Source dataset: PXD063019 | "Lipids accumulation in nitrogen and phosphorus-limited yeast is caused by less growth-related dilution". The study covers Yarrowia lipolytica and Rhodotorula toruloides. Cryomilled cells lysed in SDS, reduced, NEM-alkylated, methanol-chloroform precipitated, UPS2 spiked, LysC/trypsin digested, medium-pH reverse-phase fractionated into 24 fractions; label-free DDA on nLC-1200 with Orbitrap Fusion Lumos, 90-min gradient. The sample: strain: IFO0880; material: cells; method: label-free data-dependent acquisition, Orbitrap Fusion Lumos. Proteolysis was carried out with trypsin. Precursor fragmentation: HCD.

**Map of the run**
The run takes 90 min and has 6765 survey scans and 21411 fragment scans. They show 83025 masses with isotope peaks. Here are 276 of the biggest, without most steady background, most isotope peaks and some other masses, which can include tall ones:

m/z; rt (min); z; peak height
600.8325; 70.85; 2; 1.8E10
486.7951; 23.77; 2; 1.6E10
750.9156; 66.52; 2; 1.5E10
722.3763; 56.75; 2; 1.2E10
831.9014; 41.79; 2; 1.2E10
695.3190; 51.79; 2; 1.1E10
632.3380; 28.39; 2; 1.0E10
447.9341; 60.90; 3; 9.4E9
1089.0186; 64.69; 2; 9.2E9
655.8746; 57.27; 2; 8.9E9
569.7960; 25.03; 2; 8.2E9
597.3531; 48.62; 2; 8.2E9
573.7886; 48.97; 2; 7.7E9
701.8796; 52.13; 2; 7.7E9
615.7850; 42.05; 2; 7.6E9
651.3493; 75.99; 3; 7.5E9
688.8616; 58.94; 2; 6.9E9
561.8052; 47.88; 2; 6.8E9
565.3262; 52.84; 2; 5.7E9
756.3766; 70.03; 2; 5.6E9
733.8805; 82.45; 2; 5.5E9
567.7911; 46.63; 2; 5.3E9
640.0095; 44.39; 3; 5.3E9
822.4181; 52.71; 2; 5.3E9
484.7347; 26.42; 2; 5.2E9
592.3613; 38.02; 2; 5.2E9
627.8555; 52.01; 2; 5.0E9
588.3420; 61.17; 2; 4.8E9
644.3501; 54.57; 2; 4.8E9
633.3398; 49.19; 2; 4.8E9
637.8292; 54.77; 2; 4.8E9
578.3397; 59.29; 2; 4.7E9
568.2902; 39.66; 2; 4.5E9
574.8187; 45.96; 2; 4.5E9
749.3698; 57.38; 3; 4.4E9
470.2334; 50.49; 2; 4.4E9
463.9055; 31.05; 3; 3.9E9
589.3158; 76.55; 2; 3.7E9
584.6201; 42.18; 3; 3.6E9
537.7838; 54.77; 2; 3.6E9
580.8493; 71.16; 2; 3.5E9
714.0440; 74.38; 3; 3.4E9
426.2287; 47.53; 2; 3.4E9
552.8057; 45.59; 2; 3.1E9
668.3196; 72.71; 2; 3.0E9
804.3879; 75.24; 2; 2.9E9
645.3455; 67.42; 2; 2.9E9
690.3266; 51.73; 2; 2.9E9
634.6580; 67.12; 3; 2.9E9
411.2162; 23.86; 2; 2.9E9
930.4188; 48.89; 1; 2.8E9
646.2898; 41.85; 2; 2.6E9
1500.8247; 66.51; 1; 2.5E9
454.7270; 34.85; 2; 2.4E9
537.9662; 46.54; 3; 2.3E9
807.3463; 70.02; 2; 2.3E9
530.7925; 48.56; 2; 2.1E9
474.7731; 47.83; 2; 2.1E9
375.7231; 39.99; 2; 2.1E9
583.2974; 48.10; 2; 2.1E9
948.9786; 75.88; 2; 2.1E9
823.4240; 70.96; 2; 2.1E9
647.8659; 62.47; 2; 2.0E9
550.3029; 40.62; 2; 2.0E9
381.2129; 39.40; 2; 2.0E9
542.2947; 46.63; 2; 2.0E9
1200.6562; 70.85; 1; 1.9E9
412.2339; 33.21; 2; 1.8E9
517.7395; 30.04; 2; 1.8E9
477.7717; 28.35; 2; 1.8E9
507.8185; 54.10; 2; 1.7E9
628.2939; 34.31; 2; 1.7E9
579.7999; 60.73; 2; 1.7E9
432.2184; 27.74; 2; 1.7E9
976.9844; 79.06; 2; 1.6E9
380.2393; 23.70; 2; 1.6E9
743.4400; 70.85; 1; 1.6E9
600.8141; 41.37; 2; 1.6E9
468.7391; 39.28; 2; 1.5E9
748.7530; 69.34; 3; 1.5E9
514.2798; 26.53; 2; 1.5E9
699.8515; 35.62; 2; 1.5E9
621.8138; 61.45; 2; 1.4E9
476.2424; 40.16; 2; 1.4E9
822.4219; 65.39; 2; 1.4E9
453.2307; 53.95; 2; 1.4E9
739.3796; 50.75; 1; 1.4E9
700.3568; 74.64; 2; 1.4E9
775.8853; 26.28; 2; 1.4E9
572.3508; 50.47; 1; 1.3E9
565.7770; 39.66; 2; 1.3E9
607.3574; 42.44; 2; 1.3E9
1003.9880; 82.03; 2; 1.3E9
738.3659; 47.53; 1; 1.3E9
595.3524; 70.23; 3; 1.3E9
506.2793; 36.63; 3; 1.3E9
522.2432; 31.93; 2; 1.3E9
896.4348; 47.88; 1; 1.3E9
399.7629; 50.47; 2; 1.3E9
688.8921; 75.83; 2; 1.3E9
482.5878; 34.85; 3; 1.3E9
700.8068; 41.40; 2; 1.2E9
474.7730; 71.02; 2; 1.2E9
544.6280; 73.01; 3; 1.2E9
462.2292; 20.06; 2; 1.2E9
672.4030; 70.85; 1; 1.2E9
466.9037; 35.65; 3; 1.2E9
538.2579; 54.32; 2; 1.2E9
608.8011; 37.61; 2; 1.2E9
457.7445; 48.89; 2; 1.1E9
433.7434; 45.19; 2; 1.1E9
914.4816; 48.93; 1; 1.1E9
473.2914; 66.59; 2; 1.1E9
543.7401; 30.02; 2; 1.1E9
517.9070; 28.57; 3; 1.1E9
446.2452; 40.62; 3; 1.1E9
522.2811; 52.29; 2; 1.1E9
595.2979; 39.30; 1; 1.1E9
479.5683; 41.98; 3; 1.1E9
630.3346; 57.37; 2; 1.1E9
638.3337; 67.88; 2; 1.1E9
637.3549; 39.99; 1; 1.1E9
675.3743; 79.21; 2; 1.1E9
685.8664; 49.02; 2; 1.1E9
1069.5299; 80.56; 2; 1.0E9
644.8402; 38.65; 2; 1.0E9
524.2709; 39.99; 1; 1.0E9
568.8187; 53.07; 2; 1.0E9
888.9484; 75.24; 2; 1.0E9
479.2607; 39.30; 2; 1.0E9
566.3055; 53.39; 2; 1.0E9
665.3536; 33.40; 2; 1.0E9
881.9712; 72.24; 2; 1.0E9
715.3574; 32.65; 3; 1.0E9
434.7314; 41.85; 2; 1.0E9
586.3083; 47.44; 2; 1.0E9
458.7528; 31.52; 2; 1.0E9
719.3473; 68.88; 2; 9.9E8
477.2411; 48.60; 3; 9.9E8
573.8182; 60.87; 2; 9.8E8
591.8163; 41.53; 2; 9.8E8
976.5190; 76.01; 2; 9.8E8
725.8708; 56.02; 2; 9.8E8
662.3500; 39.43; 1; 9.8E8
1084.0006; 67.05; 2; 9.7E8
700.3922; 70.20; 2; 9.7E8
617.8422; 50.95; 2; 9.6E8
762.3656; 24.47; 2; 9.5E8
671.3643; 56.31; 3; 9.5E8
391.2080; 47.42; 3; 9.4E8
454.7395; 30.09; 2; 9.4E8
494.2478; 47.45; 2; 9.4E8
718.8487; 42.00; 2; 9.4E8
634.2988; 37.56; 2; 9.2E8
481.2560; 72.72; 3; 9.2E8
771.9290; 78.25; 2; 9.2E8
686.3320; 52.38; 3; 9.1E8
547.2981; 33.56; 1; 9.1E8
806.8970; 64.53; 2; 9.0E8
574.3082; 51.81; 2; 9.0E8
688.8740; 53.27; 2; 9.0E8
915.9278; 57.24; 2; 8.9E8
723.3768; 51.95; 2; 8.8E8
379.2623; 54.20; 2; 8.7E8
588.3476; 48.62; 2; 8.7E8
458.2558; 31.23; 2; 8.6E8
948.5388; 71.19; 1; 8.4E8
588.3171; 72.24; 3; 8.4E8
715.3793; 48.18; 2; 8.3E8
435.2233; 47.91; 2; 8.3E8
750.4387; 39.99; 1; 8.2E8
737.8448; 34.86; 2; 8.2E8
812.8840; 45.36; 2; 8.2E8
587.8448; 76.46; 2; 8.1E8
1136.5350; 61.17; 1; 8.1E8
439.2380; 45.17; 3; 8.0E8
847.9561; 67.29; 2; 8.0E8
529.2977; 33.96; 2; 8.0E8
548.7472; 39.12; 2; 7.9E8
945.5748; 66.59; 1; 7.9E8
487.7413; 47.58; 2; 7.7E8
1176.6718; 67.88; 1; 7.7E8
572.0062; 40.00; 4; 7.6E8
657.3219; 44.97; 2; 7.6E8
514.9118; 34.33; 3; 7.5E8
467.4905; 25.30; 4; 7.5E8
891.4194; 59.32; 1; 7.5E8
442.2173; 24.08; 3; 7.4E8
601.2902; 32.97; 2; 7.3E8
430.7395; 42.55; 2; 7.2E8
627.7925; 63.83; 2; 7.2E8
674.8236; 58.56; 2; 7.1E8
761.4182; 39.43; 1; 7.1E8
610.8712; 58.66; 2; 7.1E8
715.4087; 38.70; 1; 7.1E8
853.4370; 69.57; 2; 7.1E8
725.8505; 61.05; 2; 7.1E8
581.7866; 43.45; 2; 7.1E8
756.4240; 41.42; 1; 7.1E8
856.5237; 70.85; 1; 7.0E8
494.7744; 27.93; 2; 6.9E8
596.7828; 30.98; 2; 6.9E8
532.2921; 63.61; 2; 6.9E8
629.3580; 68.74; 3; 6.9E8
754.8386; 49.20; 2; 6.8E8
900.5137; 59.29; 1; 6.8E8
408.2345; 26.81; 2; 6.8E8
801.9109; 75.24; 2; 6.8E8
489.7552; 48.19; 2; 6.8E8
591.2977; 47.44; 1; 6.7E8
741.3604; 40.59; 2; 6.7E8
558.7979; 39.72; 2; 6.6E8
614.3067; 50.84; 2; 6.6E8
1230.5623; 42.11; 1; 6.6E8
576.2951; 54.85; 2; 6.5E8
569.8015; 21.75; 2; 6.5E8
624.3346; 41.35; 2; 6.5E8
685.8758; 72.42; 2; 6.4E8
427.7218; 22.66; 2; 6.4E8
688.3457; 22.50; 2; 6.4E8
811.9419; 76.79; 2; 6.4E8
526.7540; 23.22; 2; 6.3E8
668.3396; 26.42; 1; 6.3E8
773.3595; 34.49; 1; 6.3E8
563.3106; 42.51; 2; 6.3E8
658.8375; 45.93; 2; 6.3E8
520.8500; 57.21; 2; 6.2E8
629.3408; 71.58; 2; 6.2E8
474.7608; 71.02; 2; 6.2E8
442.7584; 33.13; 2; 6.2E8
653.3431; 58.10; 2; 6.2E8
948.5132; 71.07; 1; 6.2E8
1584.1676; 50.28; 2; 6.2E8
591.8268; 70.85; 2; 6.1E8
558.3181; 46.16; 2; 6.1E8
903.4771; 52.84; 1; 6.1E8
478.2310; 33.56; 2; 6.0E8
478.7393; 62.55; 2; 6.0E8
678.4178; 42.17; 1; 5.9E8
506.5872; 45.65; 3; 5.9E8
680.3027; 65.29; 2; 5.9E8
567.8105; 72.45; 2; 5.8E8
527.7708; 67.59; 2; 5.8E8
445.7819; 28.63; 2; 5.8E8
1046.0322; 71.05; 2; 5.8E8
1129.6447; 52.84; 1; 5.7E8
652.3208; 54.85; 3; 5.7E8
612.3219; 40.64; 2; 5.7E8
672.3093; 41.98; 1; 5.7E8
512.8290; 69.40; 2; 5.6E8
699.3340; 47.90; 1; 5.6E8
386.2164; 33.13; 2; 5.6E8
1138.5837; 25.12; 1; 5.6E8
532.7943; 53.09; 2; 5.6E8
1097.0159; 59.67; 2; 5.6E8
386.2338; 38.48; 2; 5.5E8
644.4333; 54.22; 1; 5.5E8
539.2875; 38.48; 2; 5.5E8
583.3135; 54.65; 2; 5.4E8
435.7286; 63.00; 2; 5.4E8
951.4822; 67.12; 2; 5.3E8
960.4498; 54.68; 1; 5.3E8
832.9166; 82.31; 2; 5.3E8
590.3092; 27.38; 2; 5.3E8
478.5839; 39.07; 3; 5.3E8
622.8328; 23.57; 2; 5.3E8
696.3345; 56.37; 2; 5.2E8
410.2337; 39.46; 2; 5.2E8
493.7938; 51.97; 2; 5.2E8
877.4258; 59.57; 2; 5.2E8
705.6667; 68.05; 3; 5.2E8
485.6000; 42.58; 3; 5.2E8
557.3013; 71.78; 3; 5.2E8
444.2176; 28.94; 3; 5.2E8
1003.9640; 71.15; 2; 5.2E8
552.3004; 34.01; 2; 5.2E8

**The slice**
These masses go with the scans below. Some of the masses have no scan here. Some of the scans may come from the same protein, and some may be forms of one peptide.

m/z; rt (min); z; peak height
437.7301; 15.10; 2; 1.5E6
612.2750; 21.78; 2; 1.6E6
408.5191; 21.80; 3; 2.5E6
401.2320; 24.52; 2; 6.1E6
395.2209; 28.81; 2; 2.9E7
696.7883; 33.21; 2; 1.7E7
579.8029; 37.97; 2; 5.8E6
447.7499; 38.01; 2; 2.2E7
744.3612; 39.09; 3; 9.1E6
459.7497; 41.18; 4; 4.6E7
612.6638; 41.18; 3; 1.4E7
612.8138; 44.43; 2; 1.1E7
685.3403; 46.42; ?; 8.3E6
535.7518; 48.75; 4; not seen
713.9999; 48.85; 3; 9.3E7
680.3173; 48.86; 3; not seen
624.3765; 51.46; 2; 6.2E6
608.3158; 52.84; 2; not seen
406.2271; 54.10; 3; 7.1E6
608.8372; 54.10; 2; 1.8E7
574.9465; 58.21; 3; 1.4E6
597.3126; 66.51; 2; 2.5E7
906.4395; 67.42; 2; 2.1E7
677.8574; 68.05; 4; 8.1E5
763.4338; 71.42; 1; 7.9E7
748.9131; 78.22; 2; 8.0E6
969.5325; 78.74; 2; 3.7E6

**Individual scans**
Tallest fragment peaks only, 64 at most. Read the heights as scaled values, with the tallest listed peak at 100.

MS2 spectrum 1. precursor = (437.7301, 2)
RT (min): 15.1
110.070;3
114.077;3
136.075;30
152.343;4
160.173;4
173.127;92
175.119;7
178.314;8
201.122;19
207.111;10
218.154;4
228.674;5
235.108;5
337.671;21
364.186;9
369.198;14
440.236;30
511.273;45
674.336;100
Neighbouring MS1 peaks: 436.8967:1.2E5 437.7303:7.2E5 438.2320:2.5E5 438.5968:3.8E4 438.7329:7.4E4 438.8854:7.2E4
Annotation:
674.336,y6
173.127,a2
511.273,y5
136.075,immonium Y
440.236,y4
337.671,y6++
201.122,b2
369.198,y3
207.111,YA-CO internal
364.186,b3
175.119,y1
235.108,YA internal
110.070,immonium H
Call: SIYAAGHR (high)
Source protein: Proteasome subunit beta (AAT19DRAFT_9115, A0A2T0AJ44)

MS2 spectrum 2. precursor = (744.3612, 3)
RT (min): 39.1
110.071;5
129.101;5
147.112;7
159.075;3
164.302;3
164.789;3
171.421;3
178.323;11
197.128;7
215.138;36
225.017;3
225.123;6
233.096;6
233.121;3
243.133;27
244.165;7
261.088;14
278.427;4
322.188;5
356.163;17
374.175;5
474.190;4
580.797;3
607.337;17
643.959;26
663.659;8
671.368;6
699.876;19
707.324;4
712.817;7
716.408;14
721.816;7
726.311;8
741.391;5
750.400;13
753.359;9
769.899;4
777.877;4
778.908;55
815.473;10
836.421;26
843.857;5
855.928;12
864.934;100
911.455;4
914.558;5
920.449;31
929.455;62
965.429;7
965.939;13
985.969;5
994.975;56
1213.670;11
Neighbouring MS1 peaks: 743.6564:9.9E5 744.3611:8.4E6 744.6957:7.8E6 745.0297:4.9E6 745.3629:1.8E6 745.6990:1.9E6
Annotation:
864.934,y18++
929.455,y19++
994.975,y20++
778.908,y16++
215.138,a2
920.449,y19-H2O++
243.133,b2
836.421,y17++
699.876,y14++
607.337,y12++
356.163,b3-H2O
716.408,y6
261.088,ME internal
750.400,y15++
855.928,y18-H2O++
1213.670,y12
815.473,y7
147.112,y1
225.123,b2-H2O
233.096,ME-CO internal
671.368,y13++
985.969,y20-H2O++
129.101,y1-H2O
374.175,b3
741.391,y15-H2O++
769.899,y16-H2O++
159.075,GT internal
Call: ELMEGDGTGQGGGQVVGRDQIK (high)
Source protein: Uncharacterized protein (FGENESH: predicted gene_8.456, A0A0K3CJP3)

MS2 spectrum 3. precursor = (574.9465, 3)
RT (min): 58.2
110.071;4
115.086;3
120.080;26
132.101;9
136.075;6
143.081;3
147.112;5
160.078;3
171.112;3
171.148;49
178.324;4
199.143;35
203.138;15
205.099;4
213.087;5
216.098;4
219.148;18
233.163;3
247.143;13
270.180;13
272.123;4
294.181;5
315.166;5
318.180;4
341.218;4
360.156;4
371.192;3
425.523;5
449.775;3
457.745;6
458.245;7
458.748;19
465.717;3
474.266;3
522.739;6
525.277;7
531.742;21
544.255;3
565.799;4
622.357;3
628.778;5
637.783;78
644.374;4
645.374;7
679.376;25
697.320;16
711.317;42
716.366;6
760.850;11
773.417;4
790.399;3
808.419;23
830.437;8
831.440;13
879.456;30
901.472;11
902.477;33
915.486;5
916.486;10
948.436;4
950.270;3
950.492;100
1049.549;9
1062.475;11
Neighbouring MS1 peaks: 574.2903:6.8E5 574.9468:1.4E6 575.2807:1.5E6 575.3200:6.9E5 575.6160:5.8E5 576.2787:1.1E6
Annotation:
637.783,b11++
711.317,b12++
120.080,immonium F
531.742,b9++
203.138,y2
1062.475,b9
760.850,b13++
132.101,y1
522.739,b9-H2O++
136.075,immonium Y
628.778,b11-H2O++
360.156,PDF internal
948.436,b8
318.180,FVA internal
110.071,immonium H
465.717,b8-H2O++
544.255,b4
Call: RYSHTAMTNPDFVAL (high)
Source protein: Acetolactate synthase (FGENESH: predicted gene_7.528, A0A0K3CI38)

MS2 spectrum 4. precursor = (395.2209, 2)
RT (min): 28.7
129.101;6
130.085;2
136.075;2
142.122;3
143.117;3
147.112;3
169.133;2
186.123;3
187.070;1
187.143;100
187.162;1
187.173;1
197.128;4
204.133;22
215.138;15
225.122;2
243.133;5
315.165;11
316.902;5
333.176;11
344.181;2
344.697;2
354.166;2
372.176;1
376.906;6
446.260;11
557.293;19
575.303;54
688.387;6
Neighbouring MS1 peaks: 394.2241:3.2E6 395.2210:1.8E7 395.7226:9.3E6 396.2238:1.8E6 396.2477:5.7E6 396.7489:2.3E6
Annotation:
187.143,a2
575.303,y5
204.133,y2
557.293,y5-H2O
215.138,b2
446.260,y4
315.165,y3-H2O
333.176,y3
688.387,y6
129.101,y1-H2O
243.133,LE internal
197.128,b2-H2O
186.123,y2-H2O
147.112,y1
225.122,LE-H2O internal
130.085,y1-NH3
354.166,ELE-H2O internal
344.181,b3
344.697,y6++
187.070,EG internal
372.176,ELE internal
Call: TLELEGK (low); alternatively TIELEGK (low)
I/L variants: identical fragment masses.
Source protein: RHTO0S10e06964g1_1 (FGENESH: predicted gene_6.115, A0A061BBH9)

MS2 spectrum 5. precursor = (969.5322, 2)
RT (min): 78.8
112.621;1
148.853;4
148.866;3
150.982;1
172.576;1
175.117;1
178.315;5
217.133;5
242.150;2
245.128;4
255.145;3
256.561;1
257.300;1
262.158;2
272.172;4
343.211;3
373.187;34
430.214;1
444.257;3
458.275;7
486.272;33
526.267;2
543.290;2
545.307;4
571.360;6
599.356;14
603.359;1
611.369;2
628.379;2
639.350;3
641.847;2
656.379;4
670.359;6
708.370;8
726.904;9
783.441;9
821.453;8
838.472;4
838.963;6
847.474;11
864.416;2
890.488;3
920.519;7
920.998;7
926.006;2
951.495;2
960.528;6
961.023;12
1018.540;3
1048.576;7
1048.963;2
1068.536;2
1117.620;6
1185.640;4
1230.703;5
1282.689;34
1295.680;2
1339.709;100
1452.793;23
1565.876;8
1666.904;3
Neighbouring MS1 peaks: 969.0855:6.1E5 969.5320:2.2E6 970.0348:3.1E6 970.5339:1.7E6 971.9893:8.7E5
Annotation:
1339.709,y12
1282.689,y11
373.187,b3
486.272,b4
1452.793,y13
599.356,b5
961.023,p-NH3++
847.474,y15++
726.904,y13++
783.441,y14++
1565.876,y14
821.453,y7
708.370,y6
920.998,y16++
920.519,y8
1048.576,y9
458.275,a4
960.528,p-H2O++
670.359,y12++
571.360,a5
838.963,y15-NH3++
1117.620,b10
217.133,a2
1230.703,b11
245.128,b2
1185.640,y10
545.307,y5
838.472,y15-H2O++
272.172,y2
656.379,b6
890.488,b8
1018.540,b9
444.257,y4
255.145,y2-NH3
639.350,b6-NH3
343.211,y3
1666.904,b15
628.379,a6
641.847,y11++
242.150,QL internal
175.117,y1
Call: PFQLIGPHQVIYTTAPR (high)
Source protein: a variant or close relative of Uncharacterized protein (FGENESH: predicted gene_8.456, A0A0K3CJP3)

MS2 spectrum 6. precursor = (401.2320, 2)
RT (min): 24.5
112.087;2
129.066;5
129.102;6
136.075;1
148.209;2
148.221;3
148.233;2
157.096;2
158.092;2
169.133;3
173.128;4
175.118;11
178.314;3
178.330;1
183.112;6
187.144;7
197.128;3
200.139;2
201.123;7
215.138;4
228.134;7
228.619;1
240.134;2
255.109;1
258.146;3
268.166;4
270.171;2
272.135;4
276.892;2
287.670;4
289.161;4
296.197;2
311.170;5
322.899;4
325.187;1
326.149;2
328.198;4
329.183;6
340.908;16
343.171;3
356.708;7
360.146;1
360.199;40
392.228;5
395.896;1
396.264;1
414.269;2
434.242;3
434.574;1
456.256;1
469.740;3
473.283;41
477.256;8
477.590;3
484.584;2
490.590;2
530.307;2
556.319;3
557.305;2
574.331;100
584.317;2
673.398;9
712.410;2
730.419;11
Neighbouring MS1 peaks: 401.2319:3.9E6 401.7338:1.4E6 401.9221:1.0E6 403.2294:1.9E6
Annotation:
574.331,y5
473.283,y4
360.199,y3
175.118,y1
730.419,y7
673.398,y6
228.134,b3
356.708,y7-H2O++
187.144,TL-CO internal
201.123,VT internal
329.183,b4
183.112,VT-H2O internal
129.102,GV-CO internal
129.066,b2
311.170,b4-H2O
392.228,p-H2O++
328.198,y6-H2O++
272.135,y2-NH3
215.138,TL internal
289.161,y2
173.128,VT-CO internal
287.670,y5++
556.319,y5-H2O
343.171,y3-NH3
197.128,TL-H2O internal
258.146,GVT internal
240.134,GVT-H2O internal
712.410,y7-H2O
112.087,immonium R-NH3
157.096,GV internal
557.305,y5-NH3
200.139,a3
158.092,y1-NH3
456.256,y4-NH3
Call: AGVTLANR (high)
Source protein: Enhancer of mRNA-decapping protein 3 (FGENESH: predicted gene_6.145, A0A0K3CFM4)

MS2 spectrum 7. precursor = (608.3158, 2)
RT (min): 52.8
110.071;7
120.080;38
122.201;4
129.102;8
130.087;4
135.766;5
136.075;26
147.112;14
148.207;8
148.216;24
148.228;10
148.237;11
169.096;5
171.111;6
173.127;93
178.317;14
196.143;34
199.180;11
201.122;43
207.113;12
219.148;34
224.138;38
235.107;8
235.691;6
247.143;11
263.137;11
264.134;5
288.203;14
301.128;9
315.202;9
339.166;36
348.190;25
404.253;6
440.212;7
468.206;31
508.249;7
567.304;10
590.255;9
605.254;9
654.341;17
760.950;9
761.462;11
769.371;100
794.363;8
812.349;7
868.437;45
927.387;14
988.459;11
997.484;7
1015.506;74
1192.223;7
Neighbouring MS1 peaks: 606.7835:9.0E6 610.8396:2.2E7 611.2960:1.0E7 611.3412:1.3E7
Annotation:
769.371,y7
173.127,a2
1015.506,y9
868.437,y8
201.122,b2
120.080,immonium F
219.148,FV-CO internal
136.075,immonium Y
348.190,b3
654.341,y6
147.112,y1
247.143,FV internal
567.304,y5
794.363,b7-H2O
129.102,y1-H2O
997.484,y9-H2O
508.249,y9++
404.253,y4
130.087,y1-NH3
Call: SIFVDSYGTVK (high)
Source protein: S-adenosylmethionine synthase (AAT19DRAFT_13771, A0A2T0A9U3)

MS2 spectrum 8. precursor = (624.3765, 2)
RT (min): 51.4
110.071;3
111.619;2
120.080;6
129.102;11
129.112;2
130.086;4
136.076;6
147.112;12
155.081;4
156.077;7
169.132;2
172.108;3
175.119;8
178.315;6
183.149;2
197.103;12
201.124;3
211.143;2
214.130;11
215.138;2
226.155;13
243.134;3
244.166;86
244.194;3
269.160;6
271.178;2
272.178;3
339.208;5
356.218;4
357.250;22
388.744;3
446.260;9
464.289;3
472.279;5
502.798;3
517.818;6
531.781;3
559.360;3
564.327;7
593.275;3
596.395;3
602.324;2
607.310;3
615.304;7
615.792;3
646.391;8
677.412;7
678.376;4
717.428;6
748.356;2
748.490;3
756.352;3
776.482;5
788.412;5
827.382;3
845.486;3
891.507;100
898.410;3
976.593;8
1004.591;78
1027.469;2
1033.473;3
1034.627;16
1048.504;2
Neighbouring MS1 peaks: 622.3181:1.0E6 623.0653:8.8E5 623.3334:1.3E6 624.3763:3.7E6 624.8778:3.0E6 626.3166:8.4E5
Annotation:
891.507,b9
244.166,y2
1004.591,b10
357.250,y3
1034.627,y10
226.155,y2-H2O
147.112,y1
197.103,b2-NH3
214.130,b2
129.102,y1-H2O
446.260,b9++
976.593,a10
677.412,b7
564.327,b6
517.818,y10++
776.482,b8
472.279,y4
339.208,b7++
130.086,y1-NH3
155.081,PG internal
502.798,b10++
748.490,a8
388.744,b8++
464.289,PGPVL internal
183.149,LP-CO internal
211.143,LP internal
Call: GRPGPVLVDLPK (high)
Source protein: Acetolactate synthase (FGENESH: predicted gene_7.528, A0A0K3CI38)

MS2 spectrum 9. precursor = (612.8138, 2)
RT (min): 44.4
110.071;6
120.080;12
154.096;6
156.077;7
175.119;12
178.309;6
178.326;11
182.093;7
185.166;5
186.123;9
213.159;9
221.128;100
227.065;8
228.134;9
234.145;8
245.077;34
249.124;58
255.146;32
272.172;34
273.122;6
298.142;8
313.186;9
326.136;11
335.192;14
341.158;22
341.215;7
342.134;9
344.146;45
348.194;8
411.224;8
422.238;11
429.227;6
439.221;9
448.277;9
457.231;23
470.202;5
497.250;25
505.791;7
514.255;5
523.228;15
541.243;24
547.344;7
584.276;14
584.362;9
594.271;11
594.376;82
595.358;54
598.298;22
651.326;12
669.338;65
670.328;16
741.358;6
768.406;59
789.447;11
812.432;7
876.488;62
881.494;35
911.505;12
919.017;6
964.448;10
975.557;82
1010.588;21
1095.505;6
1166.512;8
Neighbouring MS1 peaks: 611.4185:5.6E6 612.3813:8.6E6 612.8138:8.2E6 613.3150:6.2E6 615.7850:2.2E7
Annotation:
669.338,y7
768.406,y8
344.146,b3
881.494,y9
245.077,b2
497.250,y5
457.231,b4
341.158,y3
598.298,y6
651.326,y7-H2O
326.136,b3-H2O
439.221,b4-H2O
227.065,b2-H2O
156.077,y1
110.071,immonium H
Call: EDVIVATGVGQH (high)
Source protein: Acetolactate synthase (FGENESH: predicted gene_7.528, A0A0K3CI38)

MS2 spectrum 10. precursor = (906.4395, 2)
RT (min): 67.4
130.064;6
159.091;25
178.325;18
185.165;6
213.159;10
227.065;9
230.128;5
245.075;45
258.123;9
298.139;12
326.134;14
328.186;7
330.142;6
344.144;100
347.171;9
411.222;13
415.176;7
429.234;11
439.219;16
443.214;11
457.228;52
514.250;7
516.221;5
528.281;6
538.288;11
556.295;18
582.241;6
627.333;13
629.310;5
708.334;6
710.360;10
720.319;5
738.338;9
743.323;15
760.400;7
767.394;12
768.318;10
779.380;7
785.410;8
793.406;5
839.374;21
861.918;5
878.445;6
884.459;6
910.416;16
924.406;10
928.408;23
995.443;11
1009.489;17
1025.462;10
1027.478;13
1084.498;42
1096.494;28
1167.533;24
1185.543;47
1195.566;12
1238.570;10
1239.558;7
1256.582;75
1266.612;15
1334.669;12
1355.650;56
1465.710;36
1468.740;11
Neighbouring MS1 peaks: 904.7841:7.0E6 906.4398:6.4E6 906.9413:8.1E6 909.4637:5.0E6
Against scan 9, the neutral mass is about 587.25 Da heavier. Recurring here: scan 9's b2, b3 and b4. Shifted by that mass: scan 9's y1 to 743.323 (y6 here), y3 to 928.408 (y8 here), y5 to 1084.498 (y10 here), y6 to 1185.543 (y11 here), y7 to 1256.582 (y12 here).
Annotation:
344.144,b3
1256.582,y12
1355.650,y13
457.228,b4
1185.543,y11
245.075,b2
1084.498,y10
1465.710,b14
159.091,immonium W
1167.533,y11-H2O
928.408,y8
556.295,b5
439.219,b4-H2O
743.323,y6
326.134,b3-H2O
1027.478,y9
627.333,b6
1334.669,b13
767.394,b8-H2O
1468.740,y14
538.288,b5-H2O
429.234,a4
213.159,VI internal
1238.570,y12-H2O
227.065,b2-H2O
258.123,WA internal
347.171,y3
785.410,b8
1239.558,y12-NH3
328.186,DVI internal
185.165,VI-CO internal
861.918,b16++
230.128,WA-CO internal
Call: EDVIVATGVGQHQMWAA (high)
Source protein: Acetolactate synthase (FGENESH: predicted gene_7.528, A0A0K3CI38)

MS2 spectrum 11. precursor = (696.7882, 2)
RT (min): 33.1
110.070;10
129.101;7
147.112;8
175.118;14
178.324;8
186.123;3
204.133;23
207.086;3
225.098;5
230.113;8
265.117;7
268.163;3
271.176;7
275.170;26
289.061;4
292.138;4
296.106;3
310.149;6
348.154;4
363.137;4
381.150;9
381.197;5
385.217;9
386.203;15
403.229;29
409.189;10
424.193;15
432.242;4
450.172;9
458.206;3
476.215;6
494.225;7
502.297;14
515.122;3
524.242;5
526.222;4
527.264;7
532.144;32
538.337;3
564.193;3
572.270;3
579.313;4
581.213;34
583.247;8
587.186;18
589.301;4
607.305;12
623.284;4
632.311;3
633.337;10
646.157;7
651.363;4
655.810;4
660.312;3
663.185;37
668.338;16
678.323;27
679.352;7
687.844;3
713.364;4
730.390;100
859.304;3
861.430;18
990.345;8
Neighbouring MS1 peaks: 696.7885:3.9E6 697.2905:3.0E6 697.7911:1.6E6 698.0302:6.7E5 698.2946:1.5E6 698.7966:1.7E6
Annotation:
730.390,y7
663.185,b5
532.144,b4
403.229,y4
275.170,y3
204.133,y2
861.430,y8
386.203,y4-NH3
502.297,y5
633.337,y6
110.070,immonium H
381.150,b3
385.217,y4-H2O
990.345,b8
147.112,y1
646.157,b5-NH3
527.264,PMVQA internal
129.101,y1-H2O
363.137,b3-H2O
713.364,y7-NH3
289.061,HC[Trioxidation] internal
186.123,y2-H2O
515.122,b4-NH3
Call: NEHC[Trioxidation]MPMVQAGK (fairly high)
Source protein: Acetolactate synthase (FGENESH: predicted gene_7.528, A0A0K3CI38)

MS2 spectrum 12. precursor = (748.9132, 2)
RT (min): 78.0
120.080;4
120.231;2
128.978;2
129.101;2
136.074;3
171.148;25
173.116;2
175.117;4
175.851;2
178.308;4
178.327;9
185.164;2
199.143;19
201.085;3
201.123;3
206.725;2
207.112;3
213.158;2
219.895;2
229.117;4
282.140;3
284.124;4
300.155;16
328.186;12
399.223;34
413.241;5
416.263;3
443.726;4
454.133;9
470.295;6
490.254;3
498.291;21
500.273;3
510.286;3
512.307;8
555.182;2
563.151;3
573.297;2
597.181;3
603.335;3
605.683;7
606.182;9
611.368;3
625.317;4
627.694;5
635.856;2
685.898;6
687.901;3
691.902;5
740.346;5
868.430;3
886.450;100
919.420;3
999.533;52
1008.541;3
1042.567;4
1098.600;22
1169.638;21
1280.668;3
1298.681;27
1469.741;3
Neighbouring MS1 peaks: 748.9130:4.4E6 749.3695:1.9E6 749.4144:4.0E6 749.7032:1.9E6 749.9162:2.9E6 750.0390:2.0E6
Annotation:
886.450,y8
999.533,y9
399.223,b4
1298.681,y12
171.148,a2
1098.600,y10
498.291,b5
1169.638,y11
199.143,b2
300.155,VEA internal
328.186,b3
470.295,a5
413.241,EAVI internal
625.317,PAN[Deamidated]LLD internal
443.726,y8++
284.124,PAN[Deamidated] internal
229.117,VE internal
1280.668,y12-H2O
201.085,EA internal
500.273,y9++
603.335,y5
490.254,y4
201.123,VE-CO internal
185.164,VI-CO internal
213.158,VI internal
129.101,y1-H2O
Call: VVEAVIPAN[Deamidated]LLDDK (fairly high)
Source protein: S-adenosylmethionine synthase (AAT19DRAFT_13771, A0A2T0A9U3)

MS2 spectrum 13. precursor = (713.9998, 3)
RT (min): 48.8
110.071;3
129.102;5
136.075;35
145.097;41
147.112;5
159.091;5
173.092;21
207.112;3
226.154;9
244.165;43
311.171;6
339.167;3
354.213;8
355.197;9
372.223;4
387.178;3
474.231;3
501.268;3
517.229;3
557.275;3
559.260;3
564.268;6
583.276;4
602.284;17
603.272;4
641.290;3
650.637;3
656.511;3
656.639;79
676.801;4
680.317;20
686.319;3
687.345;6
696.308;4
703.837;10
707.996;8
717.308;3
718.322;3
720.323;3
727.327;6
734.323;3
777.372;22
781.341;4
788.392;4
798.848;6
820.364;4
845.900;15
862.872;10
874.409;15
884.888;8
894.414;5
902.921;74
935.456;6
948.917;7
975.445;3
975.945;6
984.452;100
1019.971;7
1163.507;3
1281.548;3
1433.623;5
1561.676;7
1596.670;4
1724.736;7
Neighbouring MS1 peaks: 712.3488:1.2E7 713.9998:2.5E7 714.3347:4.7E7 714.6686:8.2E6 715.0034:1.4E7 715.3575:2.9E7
Annotation:
984.452,y16++
656.639,y16+++
902.921,y15++
244.165,y2
145.097,a2
136.075,immonium Y
777.372,y12++
173.092,b2
680.317,y17+++
602.284,y15+++
874.409,y14++
845.900,y13++
703.837,y11++
226.154,y2-H2O
355.197,y3-NH3
707.996,p-H2O+++
884.888,b15++
354.213,y3-H2O
1019.971,y17++
948.917,b16++
687.345,y5
935.456,y7
727.327,b13++
975.945,y16-NH3++
147.112,y1
159.091,immonium W
894.414,y15-NH3++
129.102,y1-H2O
788.392,y6
820.364,b14++
372.223,y3
603.272,b11++
676.801,b12++
501.268,y4
734.323,b7
110.071,immonium H
975.445,y16-H2O++
474.231,b9++
718.322,b13-H2O++
Call: TAYGGHFGREEFTWEQPK (high)
Source protein: S-adenosylmethionine synthase (AAT19DRAFT_13771, A0A2T0A9U3)

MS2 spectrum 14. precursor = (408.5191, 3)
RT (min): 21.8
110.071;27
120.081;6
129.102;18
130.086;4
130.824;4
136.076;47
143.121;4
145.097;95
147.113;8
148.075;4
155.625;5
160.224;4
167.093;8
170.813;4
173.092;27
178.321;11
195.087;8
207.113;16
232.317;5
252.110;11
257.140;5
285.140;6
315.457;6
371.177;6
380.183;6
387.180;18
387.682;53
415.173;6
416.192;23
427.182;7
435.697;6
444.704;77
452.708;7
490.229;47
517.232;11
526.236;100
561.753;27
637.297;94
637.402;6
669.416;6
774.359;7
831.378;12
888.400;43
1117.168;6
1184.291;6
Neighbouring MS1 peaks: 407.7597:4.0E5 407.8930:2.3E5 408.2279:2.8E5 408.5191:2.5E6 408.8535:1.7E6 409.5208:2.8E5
Relative to scan 13, this peptide measures about 916.44 Da lighter. The peaks in common include scan 13's b2. Moved by the same mass, divided by the ion's charge: scan 13's y13++ to 387.682 (y6++ here), y14++ to 416.192 (y7++ here), y15++ to 444.704 (y8++ here), y16++ to 526.236 (y9++ here), y17++ to 561.753 (y10++ here).
Annotation:
526.236,y9++
145.097,a2
637.297,y5
444.704,y8++
387.682,y6++
490.229,y4
136.076,immonium Y
888.400,y8
173.092,b2
110.071,immonium H
561.753,y10++
416.192,y7++
831.378,y7
252.110,GGH internal
517.232,y9-H2O++
195.087,GH internal
167.093,GH-CO internal
774.359,y6
435.697,y8-H2O++
415.173,YGGH internal
120.081,immonium F
Call: TAYGGHFGREE (high)
Source protein: S-adenosylmethionine synthase (AAT19DRAFT_13771, A0A2T0A9U3)

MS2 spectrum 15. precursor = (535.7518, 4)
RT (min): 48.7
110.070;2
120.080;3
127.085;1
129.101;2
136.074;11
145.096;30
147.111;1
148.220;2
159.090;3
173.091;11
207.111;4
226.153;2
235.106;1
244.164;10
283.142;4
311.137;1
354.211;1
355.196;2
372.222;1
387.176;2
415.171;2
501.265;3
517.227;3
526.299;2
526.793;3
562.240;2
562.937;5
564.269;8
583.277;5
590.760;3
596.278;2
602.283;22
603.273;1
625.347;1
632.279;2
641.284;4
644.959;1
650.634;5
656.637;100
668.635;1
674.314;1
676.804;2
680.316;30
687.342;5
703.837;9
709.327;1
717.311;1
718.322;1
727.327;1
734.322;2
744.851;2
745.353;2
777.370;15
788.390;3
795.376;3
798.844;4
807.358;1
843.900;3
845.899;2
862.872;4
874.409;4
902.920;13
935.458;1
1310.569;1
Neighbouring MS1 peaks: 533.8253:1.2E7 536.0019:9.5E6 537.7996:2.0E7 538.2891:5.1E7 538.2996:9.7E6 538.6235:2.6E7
The same neutral mass as scan 13, at another charge and at about the same time. The peaks in common include scan 13's y11++, y12++, y13++, y14++, y15++, y15+++, y16+++ and y17+++.
Annotation:
656.637,y16+++
680.316,y17+++
145.096,a2
602.283,y15+++
777.370,y12++
902.920,y15++
173.091,b2
136.074,immonium Y
244.164,y2
703.837,y11++
564.269,y13+++
687.342,y5
583.277,y14+++
207.111,AY-CO internal
874.409,y14++
120.080,immonium F
788.390,y6
501.265,y4
159.090,immonium W
845.899,y13++
415.171,YGGH internal
226.153,y2-H2O
110.070,immonium H
734.322,b7
676.804,b12++
355.196,y3-NH3
129.101,y1-H2O
603.273,b11++
235.106,AY internal
727.327,b13++
935.458,y7
147.111,y1
372.222,y3
718.322,b13-H2O++
354.211,y3-H2O
Call: TAYGGHFGREEFTWEQPK (high)
Source protein: S-adenosylmethionine synthase (AAT19DRAFT_13771, A0A2T0A9U3)

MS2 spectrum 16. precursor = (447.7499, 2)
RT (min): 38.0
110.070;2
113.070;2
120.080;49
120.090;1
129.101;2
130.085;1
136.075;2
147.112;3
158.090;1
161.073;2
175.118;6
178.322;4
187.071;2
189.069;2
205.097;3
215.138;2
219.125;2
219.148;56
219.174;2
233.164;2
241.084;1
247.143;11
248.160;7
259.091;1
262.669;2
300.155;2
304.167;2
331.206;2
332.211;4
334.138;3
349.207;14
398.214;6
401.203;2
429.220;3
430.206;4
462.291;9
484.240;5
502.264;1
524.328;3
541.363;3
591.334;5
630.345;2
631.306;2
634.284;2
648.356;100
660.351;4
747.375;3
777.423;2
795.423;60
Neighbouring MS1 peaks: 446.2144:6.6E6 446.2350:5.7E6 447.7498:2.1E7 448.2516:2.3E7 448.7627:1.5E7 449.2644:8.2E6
Annotation:
648.356,y6
795.423,y7
219.148,a2
120.080,immonium F
349.207,y3
247.143,b2
462.291,y4
248.160,y2
398.214,y7++
591.334,y5
334.138,FGE internal
147.112,y1
205.097,FG internal
300.155,GEI internal
129.101,y1-H2O
215.138,IT internal
304.167,b3
630.345,y6-H2O
401.203,GEIT internal
187.071,GE internal
130.085,y1-NH3
Call: VFGEITTK (high)
Source protein: S-adenosylmethionine synthase (AAT19DRAFT_13771, A0A2T0A9U3)

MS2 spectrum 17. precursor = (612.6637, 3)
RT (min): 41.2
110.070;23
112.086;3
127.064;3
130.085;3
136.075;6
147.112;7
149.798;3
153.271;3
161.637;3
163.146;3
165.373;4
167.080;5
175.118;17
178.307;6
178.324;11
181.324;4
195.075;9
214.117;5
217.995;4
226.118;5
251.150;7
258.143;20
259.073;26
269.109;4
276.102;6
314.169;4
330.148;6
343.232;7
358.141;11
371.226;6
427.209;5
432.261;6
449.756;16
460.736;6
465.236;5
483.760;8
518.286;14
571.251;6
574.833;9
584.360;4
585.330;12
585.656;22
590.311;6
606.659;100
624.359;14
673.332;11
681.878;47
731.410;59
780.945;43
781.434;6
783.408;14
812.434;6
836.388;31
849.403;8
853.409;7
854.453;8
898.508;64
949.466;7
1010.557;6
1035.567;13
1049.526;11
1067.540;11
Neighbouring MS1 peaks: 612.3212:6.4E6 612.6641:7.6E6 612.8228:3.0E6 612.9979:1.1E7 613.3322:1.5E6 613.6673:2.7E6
Annotation:
606.659,p-H2O+++
898.508,y8
731.410,y13++
681.878,y12++
780.945,y14++
259.073,b2-NH3
110.070,immonium H
449.756,y8++
518.286,y9++
783.408,b7-H2O
624.359,y11++
1035.567,y9
358.141,b3-NH3
574.833,y10++
854.453,y15++
251.150,LH internal
147.112,y1
571.251,b5-H2O
276.102,b2
460.736,b8-H2O++
214.117,NV internal
314.169,VVD internal
130.085,y1-NH3
112.086,immonium R-NH3
Call: QM[Oxidation]VVDVLHPTRPNVSK (high)
Source protein: RHTO0S01e07228g1_1 (AAT19DRAFT_9351, A0A061AKE7)

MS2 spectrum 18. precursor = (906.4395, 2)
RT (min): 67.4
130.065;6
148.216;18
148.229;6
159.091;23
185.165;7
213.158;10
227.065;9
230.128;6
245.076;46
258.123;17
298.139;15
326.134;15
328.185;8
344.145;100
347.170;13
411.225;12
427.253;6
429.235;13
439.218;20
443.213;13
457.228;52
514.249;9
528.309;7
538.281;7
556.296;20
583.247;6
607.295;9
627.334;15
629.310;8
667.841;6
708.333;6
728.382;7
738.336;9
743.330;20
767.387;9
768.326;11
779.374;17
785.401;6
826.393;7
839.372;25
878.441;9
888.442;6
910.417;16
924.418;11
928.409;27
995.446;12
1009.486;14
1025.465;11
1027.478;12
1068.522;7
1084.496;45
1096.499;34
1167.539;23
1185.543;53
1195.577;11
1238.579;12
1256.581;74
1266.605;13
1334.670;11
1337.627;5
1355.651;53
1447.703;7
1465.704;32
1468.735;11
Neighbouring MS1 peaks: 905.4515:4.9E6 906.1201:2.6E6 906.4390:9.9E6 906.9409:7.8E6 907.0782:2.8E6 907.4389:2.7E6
Same precursor as scan 10 and at about the same time. Shared peaks include scan 10's y6, y8, y9, y10, y11, y12, y13 and y14.
Annotation:
344.145,b3
1256.581,y12
1355.651,y13
1185.543,y11
457.228,b4
245.076,b2
1084.496,y10
1465.704,b14
928.409,y8
159.091,immonium W
1167.539,y11-H2O
743.330,y6
439.218,b4-H2O
556.296,b5
258.123,WA internal
627.334,b6
326.134,b3-H2O
347.170,y3
429.235,a4
1238.579,y12-H2O
1027.478,y9
1468.735,y14
1334.670,b13
213.158,VI internal
767.387,b8-H2O
227.065,b2-H2O
328.185,DVI internal
538.281,b5-H2O
185.165,VI-CO internal
1447.703,b14-H2O
728.382,b7
826.393,b15++
427.253,DVIV internal
785.401,b8
230.128,WA-CO internal
667.841,b13++
583.247,HQMW internal
1337.627,y13-H2O
Call: EDVIVATGVGQHQMWAA (high)
Source protein: Acetolactate synthase (FGENESH: predicted gene_7.528, A0A0K3CI38)

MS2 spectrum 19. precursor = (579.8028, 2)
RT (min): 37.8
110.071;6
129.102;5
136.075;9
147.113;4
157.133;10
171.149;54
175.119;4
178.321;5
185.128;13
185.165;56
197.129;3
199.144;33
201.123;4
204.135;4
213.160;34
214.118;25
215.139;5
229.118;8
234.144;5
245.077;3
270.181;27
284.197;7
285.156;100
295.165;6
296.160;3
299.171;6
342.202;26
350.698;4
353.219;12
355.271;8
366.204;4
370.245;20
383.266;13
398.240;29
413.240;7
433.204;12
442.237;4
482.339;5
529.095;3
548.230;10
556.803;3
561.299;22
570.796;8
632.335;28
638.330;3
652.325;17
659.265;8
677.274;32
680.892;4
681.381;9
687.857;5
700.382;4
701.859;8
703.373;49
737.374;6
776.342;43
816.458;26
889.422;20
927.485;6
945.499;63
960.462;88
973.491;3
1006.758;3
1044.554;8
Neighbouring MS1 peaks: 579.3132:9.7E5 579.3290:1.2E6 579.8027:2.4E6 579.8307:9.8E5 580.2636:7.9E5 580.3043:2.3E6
Annotation:
960.462,y10
171.149,a2
776.342,y8
199.144,b2
677.274,y7
270.181,b3
342.202,LVE internal
889.422,y9
383.266,b4
433.204,y5
548.230,y6
570.796,p-H2O++
659.265,y7-H2O
355.271,a4
413.240,ALVE internal
284.197,VAL internal
129.102,y1-H2O
204.135,y2
147.113,y1
Call: VVALVEDGGDGK (high)
Source protein: Enhancer of mRNA-decapping protein 3 (FGENESH: predicted gene_6.145, A0A0K3CFM4)

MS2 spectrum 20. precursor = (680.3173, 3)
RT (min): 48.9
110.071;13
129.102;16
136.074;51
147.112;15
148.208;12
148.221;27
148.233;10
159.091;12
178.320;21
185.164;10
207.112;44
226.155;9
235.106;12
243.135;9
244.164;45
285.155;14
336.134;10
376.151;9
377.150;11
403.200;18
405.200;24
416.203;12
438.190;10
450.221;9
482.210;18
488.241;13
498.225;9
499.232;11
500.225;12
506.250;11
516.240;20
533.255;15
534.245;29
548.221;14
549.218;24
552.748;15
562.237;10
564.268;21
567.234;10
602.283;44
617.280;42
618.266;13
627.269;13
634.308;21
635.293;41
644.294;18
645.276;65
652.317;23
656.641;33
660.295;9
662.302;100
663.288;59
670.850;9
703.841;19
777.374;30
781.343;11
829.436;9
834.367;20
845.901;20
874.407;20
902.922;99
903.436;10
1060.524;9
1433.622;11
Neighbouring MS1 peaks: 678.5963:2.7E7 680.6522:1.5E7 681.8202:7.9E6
Relative to scan 13, the neutral mass is about 101.05 Da lighter. The peaks in common include that scan's y2, y11++, y12++, y13++, y14++, y15++, y15+++ and y16+++. Shifted by that mass, divided by the ion's charge: scan 13's b11++ to 552.748 (b10++ here), b15++ to 834.367 (b14++ here).
Annotation:
902.922,y15++
136.074,immonium Y
244.164,y2
207.112,a2
602.283,y15+++
617.280,b11-H2O++
656.641,y16+++
777.374,y12++
874.407,y14++
834.367,b14++
845.901,y13++
703.841,y11++
129.102,y1-H2O
147.112,y1
552.748,b10++
110.071,immonium H
159.091,immonium W
235.106,b2
226.155,y2-H2O
Call: AYGGHFGREEFTWEQPK (high)
Source protein: S-adenosylmethionine synthase (AAT19DRAFT_13771, A0A2T0A9U3)

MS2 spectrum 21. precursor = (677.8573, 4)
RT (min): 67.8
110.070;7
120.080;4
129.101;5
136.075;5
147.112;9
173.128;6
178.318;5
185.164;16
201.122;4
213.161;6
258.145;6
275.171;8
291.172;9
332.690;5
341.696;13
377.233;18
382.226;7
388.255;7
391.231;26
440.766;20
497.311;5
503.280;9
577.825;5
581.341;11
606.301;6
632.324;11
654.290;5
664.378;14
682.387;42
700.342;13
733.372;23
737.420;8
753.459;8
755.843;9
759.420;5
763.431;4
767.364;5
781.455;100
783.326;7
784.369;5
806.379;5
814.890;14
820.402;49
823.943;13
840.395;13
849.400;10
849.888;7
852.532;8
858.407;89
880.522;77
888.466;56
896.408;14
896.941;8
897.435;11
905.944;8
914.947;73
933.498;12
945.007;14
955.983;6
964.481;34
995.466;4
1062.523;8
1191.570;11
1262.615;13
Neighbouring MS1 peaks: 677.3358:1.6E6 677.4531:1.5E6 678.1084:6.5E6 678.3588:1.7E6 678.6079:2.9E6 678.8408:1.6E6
Annotation:
781.455,b7
858.407,y15++
880.522,b8
914.947,y16++
888.466,b16++
820.402,y7
682.387,b6
964.481,y17++
391.231,b7++
733.372,y6
440.766,b8++
185.164,VI-CO internal
814.890,y14++
945.007,b17++
664.378,b6-H2O
823.943,b15++
1262.615,y11
341.696,b6++
700.342,y12++
632.324,y5
581.341,b5
1191.570,y10
849.400,y15-H2O++
503.280,y4
147.112,y1
291.172,b5++
753.459,a7
852.532,a8
905.944,y16-H2O++
1062.523,y9
275.171,y2
110.070,immonium H
388.255,y3
849.888,y15-NH3++
382.226,b7-H2O++
173.128,TV-CO internal
258.145,y2-NH3
213.161,VI internal
759.420,b14++
497.311,b9++
129.101,y1-H2O
332.690,b6-H2O++
806.379,y14-NH3++
201.122,TV internal
Call: PLRVDTVVISTQHAEEISTEDLQK (high)
Source protein: S-adenosylmethionine synthase (AAT19DRAFT_13771, A0A2T0A9U3)

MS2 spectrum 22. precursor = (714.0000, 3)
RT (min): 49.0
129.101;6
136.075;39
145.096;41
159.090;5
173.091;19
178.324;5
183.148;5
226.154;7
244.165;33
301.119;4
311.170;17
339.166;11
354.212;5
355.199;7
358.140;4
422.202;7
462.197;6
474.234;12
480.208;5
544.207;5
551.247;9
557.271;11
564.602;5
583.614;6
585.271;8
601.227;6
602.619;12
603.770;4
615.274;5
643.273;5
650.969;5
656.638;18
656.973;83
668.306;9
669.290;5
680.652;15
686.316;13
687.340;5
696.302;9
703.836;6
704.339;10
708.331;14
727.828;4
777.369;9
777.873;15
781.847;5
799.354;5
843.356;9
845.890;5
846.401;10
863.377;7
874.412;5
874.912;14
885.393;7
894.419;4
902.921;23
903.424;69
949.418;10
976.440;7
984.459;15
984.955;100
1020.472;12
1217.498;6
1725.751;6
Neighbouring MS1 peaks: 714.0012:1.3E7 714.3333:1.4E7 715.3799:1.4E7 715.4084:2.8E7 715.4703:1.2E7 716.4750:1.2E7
The same neutral mass as scan 15, in a different charge state and at about the same time. Shared peaks include scan 15's y2, y5, y11++, y12++, y13++, y14++, y15++ and y16+++.
Annotation:
145.096,a2
136.075,immonium Y
244.165,y2
902.921,y15++
173.091,b2
656.638,y16+++
777.873,y12++ M+1
984.459,y16++
708.331,p-NH3+++
704.339,y11++ M+1
777.369,y12++
226.154,y2-H2O
355.199,y3-NH3
129.101,y1-H2O
703.836,y11++
354.212,y3-H2O
159.090,immonium W
845.890,y13++
874.412,y14++
687.340,y5
894.419,y15-NH3++
Call: TAYGGHFGREEFTWEQPK (high)
Source protein: S-adenosylmethionine synthase (AAT19DRAFT_13771, A0A2T0A9U3)

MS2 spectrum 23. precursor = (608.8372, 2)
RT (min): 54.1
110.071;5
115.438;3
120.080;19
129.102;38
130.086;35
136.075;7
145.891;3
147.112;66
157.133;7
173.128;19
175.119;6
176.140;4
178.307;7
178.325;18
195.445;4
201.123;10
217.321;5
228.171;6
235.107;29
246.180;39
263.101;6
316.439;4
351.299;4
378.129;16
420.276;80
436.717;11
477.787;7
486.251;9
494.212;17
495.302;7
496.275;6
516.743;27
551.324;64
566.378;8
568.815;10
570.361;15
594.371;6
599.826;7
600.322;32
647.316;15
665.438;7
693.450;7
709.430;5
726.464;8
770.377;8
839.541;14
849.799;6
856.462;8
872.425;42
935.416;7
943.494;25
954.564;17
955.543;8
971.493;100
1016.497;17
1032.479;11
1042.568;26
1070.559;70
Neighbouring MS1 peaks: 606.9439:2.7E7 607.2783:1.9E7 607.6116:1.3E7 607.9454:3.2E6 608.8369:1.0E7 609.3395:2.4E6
Annotation:
971.493,b9
420.276,y8++
1070.559,b10
147.112,y1
551.324,y10++
872.425,b8
246.180,y2
129.102,y1-H2O
130.086,y1-NH3
600.322,p-NH3++
235.107,a2
1042.568,a10
943.494,a9
120.080,immonium F
954.564,y9
378.129,b3
570.361,y6
647.316,b5
839.541,y8
436.717,b8++
486.251,b9++
726.464,y7
477.787,y9++
599.826,p-H2O++
263.101,b2
228.171,y2-H2O
709.430,y7-NH3
Call: N[Deamidated]FDLRPGAVVK (high)
Source protein: S-adenosylmethionine synthase (AAT19DRAFT_13771, A0A2T0A9U3)

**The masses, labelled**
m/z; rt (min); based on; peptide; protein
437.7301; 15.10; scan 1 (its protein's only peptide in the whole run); SIYAAGHR; Proteasome subunit beta (A0A2T0AJ44) (rests on one peptide)
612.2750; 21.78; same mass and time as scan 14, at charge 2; TAYGGHFGREE; S-adenosylmethionine synthase (A0A2T0A9U3)
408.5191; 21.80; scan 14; TAYGGHFGREE; S-adenosylmethionine synthase (A0A2T0A9U3)
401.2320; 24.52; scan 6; AGVTLANR; Enhancer of mRNA-decapping protein 3 (A0A0K3CFM4)
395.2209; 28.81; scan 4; TLELEGK (I or L uncertain); RHTO0S10e06964g1_1 (A0A061BBH9)
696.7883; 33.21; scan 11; NEHC[Trioxidation]MPMVQAGK; Acetolactate synthase (A0A0K3CI38)
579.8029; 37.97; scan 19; VVALVEDGGDGK; Enhancer of mRNA-decapping protein 3 (A0A0K3CFM4)
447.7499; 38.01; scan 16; VFGEITTK; S-adenosylmethionine synthase (A0A2T0A9U3)
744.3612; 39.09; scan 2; ELMEGDGTGQGGGQVVGRDQIK; Uncharacterized protein (A0A0K3CJP3)
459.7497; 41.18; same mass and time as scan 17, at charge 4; QM[Oxidation]VVDVLHPTRPNVSK; RHTO0S01e07228g1_1 (A0A061AKE7)
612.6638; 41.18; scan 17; QM[Oxidation]VVDVLHPTRPNVSK; RHTO0S01e07228g1_1 (A0A061AKE7)
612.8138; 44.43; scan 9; EDVIVATGVGQH; Acetolactate synthase (A0A0K3CI38)
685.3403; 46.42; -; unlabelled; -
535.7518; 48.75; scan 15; TAYGGHFGREEFTWEQPK; S-adenosylmethionine synthase (A0A2T0A9U3)
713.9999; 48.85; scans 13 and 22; TAYGGHFGREEFTWEQPK; S-adenosylmethionine synthase (A0A2T0A9U3)
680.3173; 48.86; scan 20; AYGGHFGREEFTWEQPK; S-adenosylmethionine synthase (A0A2T0A9U3)
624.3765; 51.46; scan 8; GRPGPVLVDLPK; Acetolactate synthase (A0A0K3CI38)
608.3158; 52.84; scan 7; SIFVDSYGTVK; S-adenosylmethionine synthase (A0A2T0A9U3)
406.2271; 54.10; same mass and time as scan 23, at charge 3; N[Deamidated]FDLRPGAVVK; S-adenosylmethionine synthase (A0A2T0A9U3)
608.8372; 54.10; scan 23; N[Deamidated]FDLRPGAVVK; S-adenosylmethionine synthase (A0A2T0A9U3)
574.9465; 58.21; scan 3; RYSHTAMTNPDFVAL; Acetolactate synthase (A0A0K3CI38)
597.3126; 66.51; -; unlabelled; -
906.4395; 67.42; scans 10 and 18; EDVIVATGVGQHQMWAA; Acetolactate synthase (A0A0K3CI38)
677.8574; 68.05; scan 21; PLRVDTVVISTQHAEEISTEDLQK; S-adenosylmethionine synthase (A0A2T0A9U3)
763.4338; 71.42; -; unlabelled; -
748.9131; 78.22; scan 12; VVEAVIPAN[Deamidated]LLDDK; S-adenosylmethionine synthase (A0A2T0A9U3)
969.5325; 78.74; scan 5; PFQLIGPHQVIYTTAPR; a variant or close relative of Uncharacterized protein (A0A0K3CJP3)

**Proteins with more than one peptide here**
- Scans 2 and 5: 2 peptides of Uncharacterized protein (FGENESH: predicted gene_8.456, A0A0K3CJP3) or of its close relatives.
- Scans 3, 8, 9, 10, 11 and 18: 5 peptides of Acetolactate synthase (FGENESH: predicted gene_7.528, A0A0K3CI38). These scans cover residues 244-255, 510-526, 615-629 and 671-682 of its 702 residues.
- Scans 6 and 19: 2 peptides of Enhancer of mRNA-decapping protein 3 (FGENESH: predicted gene_6.145, A0A0K3CFM4). These scans cover residues 368-375 and 379-390 of its 560 residues.
- Scans 7, 12, 13, 14, 15, 16, 20, 21, 22 and 23: 8 peptides of S-adenosylmethionine synthase (AAT19DRAFT_13771, A0A2T0A9U3). These scans cover residues 96-103, 225-248, 254-267, 357-367, 382-392 and 404-421 of its 425 residues.